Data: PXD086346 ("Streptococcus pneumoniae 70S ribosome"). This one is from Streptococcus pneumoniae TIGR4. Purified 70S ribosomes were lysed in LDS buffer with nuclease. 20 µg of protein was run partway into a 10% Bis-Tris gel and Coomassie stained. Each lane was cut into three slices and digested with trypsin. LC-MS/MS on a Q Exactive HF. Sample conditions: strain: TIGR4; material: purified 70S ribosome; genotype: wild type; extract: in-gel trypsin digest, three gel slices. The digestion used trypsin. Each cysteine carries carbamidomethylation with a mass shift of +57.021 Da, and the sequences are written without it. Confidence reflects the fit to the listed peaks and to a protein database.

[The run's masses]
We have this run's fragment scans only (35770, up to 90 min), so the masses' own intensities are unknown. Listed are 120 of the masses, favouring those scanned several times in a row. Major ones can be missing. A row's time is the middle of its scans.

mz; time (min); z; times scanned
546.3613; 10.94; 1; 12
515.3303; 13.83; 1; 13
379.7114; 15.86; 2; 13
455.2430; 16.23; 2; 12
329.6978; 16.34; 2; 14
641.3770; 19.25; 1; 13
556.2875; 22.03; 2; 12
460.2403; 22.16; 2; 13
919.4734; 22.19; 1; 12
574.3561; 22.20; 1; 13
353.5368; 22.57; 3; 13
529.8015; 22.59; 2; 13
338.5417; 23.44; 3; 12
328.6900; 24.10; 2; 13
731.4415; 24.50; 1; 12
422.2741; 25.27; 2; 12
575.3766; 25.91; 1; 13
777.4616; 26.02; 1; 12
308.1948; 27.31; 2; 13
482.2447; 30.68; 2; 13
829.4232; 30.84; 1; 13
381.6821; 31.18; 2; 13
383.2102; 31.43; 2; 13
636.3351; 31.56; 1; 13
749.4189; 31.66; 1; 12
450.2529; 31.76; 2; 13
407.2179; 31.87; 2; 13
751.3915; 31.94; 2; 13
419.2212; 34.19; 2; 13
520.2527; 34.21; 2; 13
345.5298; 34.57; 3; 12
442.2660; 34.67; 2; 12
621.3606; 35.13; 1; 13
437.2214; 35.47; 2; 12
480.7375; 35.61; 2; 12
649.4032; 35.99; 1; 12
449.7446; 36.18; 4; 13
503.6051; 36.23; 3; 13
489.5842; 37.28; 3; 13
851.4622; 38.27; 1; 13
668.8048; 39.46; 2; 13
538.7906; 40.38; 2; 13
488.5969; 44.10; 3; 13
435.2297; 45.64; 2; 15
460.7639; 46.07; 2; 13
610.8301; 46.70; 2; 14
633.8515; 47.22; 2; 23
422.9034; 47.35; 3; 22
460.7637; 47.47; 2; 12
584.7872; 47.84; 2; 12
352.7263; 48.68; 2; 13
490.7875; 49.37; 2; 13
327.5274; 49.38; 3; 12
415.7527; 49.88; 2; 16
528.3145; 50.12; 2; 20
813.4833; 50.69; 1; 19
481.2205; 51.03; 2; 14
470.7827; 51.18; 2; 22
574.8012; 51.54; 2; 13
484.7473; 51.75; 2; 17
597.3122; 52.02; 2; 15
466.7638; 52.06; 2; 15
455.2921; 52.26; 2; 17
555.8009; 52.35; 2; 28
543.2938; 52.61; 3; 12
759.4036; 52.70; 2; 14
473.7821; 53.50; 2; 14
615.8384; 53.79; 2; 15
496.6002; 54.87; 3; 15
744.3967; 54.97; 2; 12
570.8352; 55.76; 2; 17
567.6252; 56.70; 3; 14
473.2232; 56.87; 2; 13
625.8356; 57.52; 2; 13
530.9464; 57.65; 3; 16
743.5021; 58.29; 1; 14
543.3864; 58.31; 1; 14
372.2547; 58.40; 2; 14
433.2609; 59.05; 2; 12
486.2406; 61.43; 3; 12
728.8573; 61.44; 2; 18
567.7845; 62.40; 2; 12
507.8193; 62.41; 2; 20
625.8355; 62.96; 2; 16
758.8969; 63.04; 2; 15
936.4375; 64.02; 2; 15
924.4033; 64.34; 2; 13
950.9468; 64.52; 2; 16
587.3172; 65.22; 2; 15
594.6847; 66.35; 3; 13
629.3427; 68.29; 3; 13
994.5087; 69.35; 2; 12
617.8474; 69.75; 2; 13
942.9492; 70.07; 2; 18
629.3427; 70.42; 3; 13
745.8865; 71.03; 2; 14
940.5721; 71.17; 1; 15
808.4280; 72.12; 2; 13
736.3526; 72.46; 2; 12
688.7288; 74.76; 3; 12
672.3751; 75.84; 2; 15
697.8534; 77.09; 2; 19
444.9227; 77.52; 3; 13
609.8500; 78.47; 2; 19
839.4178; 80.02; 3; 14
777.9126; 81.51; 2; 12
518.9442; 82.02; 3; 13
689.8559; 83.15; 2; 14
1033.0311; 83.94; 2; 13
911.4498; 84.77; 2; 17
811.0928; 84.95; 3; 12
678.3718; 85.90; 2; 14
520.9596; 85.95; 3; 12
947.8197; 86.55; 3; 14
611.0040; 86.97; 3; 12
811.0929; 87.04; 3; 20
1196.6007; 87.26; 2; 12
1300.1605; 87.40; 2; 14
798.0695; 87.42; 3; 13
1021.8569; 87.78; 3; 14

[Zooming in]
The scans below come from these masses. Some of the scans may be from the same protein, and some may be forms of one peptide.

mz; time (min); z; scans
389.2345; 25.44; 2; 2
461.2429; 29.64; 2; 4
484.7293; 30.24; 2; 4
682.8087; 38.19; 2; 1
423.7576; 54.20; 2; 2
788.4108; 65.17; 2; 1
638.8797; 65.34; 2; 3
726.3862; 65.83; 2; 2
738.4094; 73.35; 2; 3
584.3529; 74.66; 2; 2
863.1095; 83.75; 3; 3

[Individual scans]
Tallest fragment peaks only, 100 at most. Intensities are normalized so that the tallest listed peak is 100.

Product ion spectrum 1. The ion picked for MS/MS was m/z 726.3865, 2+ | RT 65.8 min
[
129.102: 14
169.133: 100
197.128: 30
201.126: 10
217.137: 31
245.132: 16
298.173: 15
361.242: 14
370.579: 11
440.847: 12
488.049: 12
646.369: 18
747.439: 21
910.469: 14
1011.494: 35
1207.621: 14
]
Interpreted peaks: 217.137 (a2+); 646.369 (y6+); 245.132 (b2+); 298.173 (internal PVT); 1207.621 (y11+); 129.102 (y1-H2O+); 910.469 (y8+); 361.242 (y3+)
Candidate: IMPVTYTGPMTLK
Assignment confidence: 90%
Source protein: 1-acyl-sn-glycerol-3-phosphate acyltransferase (plsC, Q8DNY1)

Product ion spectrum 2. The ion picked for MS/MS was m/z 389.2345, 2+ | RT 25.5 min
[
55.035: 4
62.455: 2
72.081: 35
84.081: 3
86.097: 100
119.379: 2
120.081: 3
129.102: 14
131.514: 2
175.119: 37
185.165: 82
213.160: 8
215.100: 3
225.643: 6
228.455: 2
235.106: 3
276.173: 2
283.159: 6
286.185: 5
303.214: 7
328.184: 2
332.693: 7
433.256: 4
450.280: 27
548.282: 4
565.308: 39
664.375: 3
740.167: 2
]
Interpreted peaks: none made
Candidate: no confident match

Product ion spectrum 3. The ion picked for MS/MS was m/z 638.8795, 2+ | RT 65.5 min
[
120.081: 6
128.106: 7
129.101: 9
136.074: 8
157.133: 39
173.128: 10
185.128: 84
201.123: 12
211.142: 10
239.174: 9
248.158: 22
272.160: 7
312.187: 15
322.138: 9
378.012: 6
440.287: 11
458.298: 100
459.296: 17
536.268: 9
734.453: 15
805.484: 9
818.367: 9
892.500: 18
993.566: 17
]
Interpreted peaks: 458.298 (y4+); 185.128 (b2+); 157.133 (a2+); 248.158 (y2+); 892.500 (y8+); 993.566 (y9+); 734.453 (y6+); 201.123 (internal VT); 440.287 (y4-H2O+); 173.128 (internal VT-CO); 211.142 (internal LP); 322.138 (internal SAY); 805.484 (y7+); 136.074 (immonium Y); 272.160 (internal AVT)
Candidate: IAVTSAYLPLTK
Assignment confidence: 99%
Source protein: Diadenylate cyclase (ybbP, A0A4J1Y2N8)

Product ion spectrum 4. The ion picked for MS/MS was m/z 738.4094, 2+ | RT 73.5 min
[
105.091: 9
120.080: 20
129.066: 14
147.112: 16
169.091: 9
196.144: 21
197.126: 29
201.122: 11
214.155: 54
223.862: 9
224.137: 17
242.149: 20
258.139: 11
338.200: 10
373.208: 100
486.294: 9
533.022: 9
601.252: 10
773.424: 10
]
Interpreted peaks: 373.208 (y3+); 214.155 (a2+); 242.149 (b2+); 120.080 (immonium F); 224.137 (b2-H2O+); 147.112 (y1+); 201.122 (internal LS); 486.294 (y4+)
Candidate: QILSNFSLSIPEK
Assignment confidence: 90%
Source protein: Amino acid ABC transporter, ATP-binding protein (SP_1501, A0A0H2UR17)

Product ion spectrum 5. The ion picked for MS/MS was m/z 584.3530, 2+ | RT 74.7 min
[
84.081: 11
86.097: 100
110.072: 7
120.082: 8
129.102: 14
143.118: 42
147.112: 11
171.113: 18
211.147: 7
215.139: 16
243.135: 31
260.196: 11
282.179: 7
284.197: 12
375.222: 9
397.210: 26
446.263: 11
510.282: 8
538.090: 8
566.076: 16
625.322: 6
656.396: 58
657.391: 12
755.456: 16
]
Interpreted peaks: 86.097 (immonium L/I); 656.396 (y6+); 143.118 (a2+); 243.135 (internal IE); 397.210 (internal PLAD); 171.113 (b2+); 755.456 (y7+); 215.139 (internal IE-CO); 129.102 (y1-H2O+); 284.197 (b3+); 446.263 (y4+); 84.081 (immonium K-NH3); 260.196 (y2+); 147.112 (y1+); 375.222 (y3+); 282.179 (internal PLA)
Candidate: GIIEVPLADLK
Assignment confidence: 99%
Source protein: Galactokinase (galK, Q97NZ6)

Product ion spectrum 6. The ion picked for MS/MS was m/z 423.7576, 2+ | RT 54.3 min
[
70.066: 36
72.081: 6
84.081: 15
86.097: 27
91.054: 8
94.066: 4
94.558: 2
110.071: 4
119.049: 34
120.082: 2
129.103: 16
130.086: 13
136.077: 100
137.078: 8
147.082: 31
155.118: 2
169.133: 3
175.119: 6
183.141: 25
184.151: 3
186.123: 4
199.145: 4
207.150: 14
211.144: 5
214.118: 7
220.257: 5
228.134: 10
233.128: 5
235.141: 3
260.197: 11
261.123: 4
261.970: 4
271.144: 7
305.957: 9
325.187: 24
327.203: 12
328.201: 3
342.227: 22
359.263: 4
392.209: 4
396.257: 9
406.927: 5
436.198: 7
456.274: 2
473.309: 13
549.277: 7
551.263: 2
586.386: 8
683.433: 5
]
Interpreted peaks: 136.077 (immonium Y); 70.066 (immonium P); 86.097 (immonium L/I); 325.187 (internal PIN); 342.227 (y6++); 129.103 (y1-H2O+); 84.081 (immonium K-NH3); 473.309 (y4+); 130.086 (y1-NH3+); 327.203 (internal INV); 260.197 (y2+); 228.134 (internal IN); 586.386 (y5+); 214.118 (internal NV); 72.081 (immonium V); 211.144 (internal PI); 233.128 (a2+); 683.433 (y6+); 186.123 (internal NV-CO); 261.123 (b2+); 359.263 (y3+); 456.274 (y4-NH3+)
Candidate: YPINVLK
Assignment confidence: 99%
Source protein: 1-acyl-sn-glycerol-3-phosphate acyltransferase (plsC, Q8DNY1)

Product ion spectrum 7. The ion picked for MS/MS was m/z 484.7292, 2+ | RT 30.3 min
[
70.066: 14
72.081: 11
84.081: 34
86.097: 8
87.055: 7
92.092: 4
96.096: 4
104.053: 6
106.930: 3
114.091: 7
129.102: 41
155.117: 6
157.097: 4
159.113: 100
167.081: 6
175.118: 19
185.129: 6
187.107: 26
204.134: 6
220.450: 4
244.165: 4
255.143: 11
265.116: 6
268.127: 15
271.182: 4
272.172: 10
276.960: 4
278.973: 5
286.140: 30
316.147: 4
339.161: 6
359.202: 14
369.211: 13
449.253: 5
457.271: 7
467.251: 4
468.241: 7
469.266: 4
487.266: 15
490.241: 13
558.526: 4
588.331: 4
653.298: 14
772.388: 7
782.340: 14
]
Interpreted peaks: 159.113 (a2+); 187.107 (b2+); 175.118 (y1+); 782.340 (y6+); 653.298 (y5+); 359.202 (y3+); 70.066 (immonium P); 490.241 (y4+); 72.081 (immonium V); 255.143 (y2-NH3+); 272.172 (y2+); 104.053 (immonium M); 316.147 (b3+)
Candidate: SVEYMSPR
Assignment confidence: 99%
Source protein: Diadenylate cyclase (ybbP, A0A4J1Y2N8)

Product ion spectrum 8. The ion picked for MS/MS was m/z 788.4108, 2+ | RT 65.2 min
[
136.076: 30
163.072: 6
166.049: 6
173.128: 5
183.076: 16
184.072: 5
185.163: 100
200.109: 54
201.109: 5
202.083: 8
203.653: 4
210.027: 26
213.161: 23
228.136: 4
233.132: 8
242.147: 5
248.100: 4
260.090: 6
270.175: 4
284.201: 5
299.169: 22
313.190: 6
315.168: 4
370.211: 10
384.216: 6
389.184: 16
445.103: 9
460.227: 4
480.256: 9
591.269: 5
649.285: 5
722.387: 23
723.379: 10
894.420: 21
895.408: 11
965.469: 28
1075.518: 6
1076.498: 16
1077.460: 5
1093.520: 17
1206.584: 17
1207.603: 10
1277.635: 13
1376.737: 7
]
Interpreted peaks: 965.469 (y9+); 722.387 (y6+); 299.169 (b3+); 894.420 (y8+); 1093.520 (y10+); 183.076 (b2-NH3+); 1076.498 (y10-NH3+); 1277.635 (y12+); 370.211 (b4+); 480.256 (y4+); 1376.737 (y13+); 1075.518 (y10-H2O+)
Candidate: AQVALQAGDLETFGR
Assignment confidence: 99%
Source protein: Galactokinase (galK, Q97NZ6)

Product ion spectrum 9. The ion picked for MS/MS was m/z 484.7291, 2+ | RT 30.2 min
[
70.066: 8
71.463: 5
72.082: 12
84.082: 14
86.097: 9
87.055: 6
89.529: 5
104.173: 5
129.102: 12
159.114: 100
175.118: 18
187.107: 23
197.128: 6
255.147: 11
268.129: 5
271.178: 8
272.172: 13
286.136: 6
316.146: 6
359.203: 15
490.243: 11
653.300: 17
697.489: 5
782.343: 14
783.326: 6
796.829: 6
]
The same precursor as scan 7 and at about the same time. Recurring here: that scan's b2+, b3+, y1+, y2+, y3+, y4+, y5+ and y6+.
Interpreted peaks: 159.114 (a2+); 187.107 (b2+); 175.118 (y1+); 653.300 (y5+); 359.203 (y3+); 782.343 (y6+); 272.172 (y2+); 72.082 (immonium V); 255.147 (y2-NH3+); 490.243 (y4+); 70.066 (immonium P); 316.146 (b3+)
Candidate: SVEYMSPR
Assignment confidence: 99%
Source protein: Diadenylate cyclase (ybbP, A0A4J1Y2N8)

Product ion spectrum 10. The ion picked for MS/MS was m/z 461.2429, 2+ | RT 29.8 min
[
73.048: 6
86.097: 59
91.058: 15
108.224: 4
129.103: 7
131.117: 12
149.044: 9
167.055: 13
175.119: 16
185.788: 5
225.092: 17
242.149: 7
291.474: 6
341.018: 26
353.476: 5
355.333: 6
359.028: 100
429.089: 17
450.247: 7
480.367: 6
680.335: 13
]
Interpreted peaks: 86.097 (immonium L/I); 175.119 (y1+); 680.335 (y5+); 450.247 (y3+); 242.149 (b2+)
Candidate: IQTEFQR
Assignment confidence: 90%
Source protein: 1-acyl-sn-glycerol-3-phosphate acyltransferase (plsC, Q8DNY1)

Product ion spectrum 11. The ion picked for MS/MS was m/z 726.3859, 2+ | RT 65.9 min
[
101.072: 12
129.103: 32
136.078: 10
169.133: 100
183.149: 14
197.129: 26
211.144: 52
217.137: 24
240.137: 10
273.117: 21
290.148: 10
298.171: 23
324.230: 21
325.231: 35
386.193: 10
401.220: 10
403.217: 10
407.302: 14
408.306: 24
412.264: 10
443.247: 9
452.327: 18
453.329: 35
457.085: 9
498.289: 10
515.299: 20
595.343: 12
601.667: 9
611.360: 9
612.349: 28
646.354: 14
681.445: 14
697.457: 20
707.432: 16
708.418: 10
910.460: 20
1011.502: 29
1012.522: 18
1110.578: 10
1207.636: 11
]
The same precursor as scan 1 and at about the same time. Recurring here: that scan's y6+, y8+ and y11+.
Interpreted peaks: 1011.502 (y9+); 217.137 (a2+); 910.460 (y8+); 646.354 (y6+); 1207.636 (y11+); 136.078 (immonium Y); 1110.578 (y10+)
Candidate: IMPVTYTGPMTLK
Assignment confidence: 90%
Source protein: 1-acyl-sn-glycerol-3-phosphate acyltransferase (plsC, Q8DNY1)

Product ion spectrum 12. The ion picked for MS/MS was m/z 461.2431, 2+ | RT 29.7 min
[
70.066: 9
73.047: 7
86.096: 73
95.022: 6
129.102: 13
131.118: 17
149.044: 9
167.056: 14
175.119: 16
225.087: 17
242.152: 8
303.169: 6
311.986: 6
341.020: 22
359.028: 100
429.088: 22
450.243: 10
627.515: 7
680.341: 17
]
Same precursor as scan 10 and at about the same time. Shared peaks include that scan's b2+, y1+, y3+ and y5+.
Interpreted peaks: 86.096 (immonium L/I); 680.341 (y5+); 175.119 (y1+); 450.243 (y3+); 242.152 (b2+)
Candidate: IQTEFQR
Assignment confidence: 90%
Source protein: 1-acyl-sn-glycerol-3-phosphate acyltransferase (plsC, Q8DNY1)

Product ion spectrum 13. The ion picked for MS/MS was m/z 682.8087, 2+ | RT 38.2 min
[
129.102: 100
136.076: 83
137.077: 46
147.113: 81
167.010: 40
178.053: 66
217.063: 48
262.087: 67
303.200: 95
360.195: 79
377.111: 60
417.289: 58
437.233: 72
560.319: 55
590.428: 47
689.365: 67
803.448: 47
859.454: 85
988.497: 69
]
Interpreted peaks: 859.454 (y8+); 360.195 (y3+); 988.497 (y9+); 689.365 (y6+); 262.087 (b2+); 377.111 (b3+); 560.319 (y5+)
Candidate: M(ox)NDEGIETVANR
Assignment confidence: 99%
Source protein: 1-acyl-sn-glycerol-3-phosphate acyltransferase (plsC, Q8DNY1)

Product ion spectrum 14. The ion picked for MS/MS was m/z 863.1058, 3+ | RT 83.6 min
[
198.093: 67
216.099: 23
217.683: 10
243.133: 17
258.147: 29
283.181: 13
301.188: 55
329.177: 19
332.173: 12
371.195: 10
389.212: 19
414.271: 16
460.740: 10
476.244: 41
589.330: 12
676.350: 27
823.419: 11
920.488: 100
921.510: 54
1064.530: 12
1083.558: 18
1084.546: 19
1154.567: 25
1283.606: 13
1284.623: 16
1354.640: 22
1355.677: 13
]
Interpreted peaks: 920.488 (y9+); 476.244 (y5+); 258.147 (y2-NH3+); 676.350 (y7+); 1154.567 (y11+); 216.099 (b3+); 1354.640 (y13+); 329.177 (b4+); 389.212 (y4+); 1083.558 (y10+); 243.133 (internal LE); 1283.606 (y12+); 589.330 (y6+); 1064.530 (y21-H2O++); 823.419 (y8+); 460.740 (y9++)
Candidate: ASGLLEQLGLGGHAEAYPFSLSGGQK
Assignment confidence: 50%
Other contenders: ASGLLEQLGLAGHADAYPFSLSGGQK (40%)
Source protein: Amino acid ABC transporter, ATP-binding protein (SP_1501, A0A0H2UR17), if the peptide is right

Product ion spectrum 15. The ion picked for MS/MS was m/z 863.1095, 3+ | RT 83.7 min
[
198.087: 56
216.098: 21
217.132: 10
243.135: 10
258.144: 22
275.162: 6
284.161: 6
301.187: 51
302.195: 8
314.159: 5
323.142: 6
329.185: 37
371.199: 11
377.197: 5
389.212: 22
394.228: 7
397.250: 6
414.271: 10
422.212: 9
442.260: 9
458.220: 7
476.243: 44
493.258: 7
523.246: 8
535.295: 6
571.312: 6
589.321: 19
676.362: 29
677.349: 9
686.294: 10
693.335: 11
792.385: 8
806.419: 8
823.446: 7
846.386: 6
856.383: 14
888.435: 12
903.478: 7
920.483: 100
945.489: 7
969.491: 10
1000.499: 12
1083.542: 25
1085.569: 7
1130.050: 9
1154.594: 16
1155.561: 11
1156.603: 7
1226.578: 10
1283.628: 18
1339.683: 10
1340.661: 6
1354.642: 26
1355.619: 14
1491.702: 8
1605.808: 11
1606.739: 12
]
Interpreted peaks: 920.483 (y9+); 198.087 (b3-H2O+); 301.187 (a4+); 476.243 (y5+); 329.185 (b4+); 676.362 (y7+); 1354.642 (y13+); 1083.542 (y10+); 258.144 (y2-NH3+); 389.212 (y4+); 216.098 (b3+); 589.321 (y6+); 1283.628 (y12+); 1154.594 (y11+); 888.435 (y18++); 1000.499 (y20-NH3++); 243.135 (internal LE); 414.271 (a5+); 442.260 (b5+); 806.419 (y8-NH3+); 1491.702 (y14+); 823.446 (y8+); 571.312 (b6+)
Candidate: ASGLLEQLGLGGHAEAYPFSLSGGQK
Assignment confidence: 99%
Source protein: Amino acid ABC transporter, ATP-binding protein (SP_1501, A0A0H2UR17)

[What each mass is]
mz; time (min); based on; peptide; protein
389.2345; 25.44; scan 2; not assigned; -
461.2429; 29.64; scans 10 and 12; IQTEFQR; plsC
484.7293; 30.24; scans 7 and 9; SVEYMSPR; ybbP
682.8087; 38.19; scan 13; M(ox)NDEGIETVANR; plsC
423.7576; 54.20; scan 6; YPINVLK; plsC
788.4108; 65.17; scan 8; AQVALQAGDLETFGR; galK
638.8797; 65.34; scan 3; IAVTSAYLPLTK; ybbP
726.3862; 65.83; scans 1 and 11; IMPVTYTGPMTLK; plsC
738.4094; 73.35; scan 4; QILSNFSLSIPEK; Amino acid ABC transporter, ATP-binding protein (A0A0H2UR17)
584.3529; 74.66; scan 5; GIIEVPLADLK; galK
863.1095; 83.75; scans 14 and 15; ASGLLEQLGLGGHAEAYPFSLSGGQK; Amino acid ABC transporter, ATP-binding protein (A0A0H2UR17)

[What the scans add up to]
- Scans 1, 6, 10, 11, 12 and 13: 4 peptides of 1-acyl-sn-glycerol-3-phosphate acyltransferase (plsC, Q8DNY1). These scans cover residues 113-119, 153-165 and 189-207 of its 264 residues.
- Scans 3, 7 and 9: 2 peptides of Diadenylate cyclase (ybbP, A0A4J1Y2N8). These scans cover residues 128-135 and 190-201 of its 285 residues.
- Scans 4 and 15: 2 peptides of Amino acid ABC transporter, ATP-binding protein (SP_1501, A0A0H2UR17). These scans cover residues 15-27 and 114-139 of its 209 residues. Scan 14 may belong here too.
- Scans 5 and 8: 2 peptides of Galactokinase (galK, Q97NZ6). These scans cover residues 78-88 and 288-302 of its 392 residues.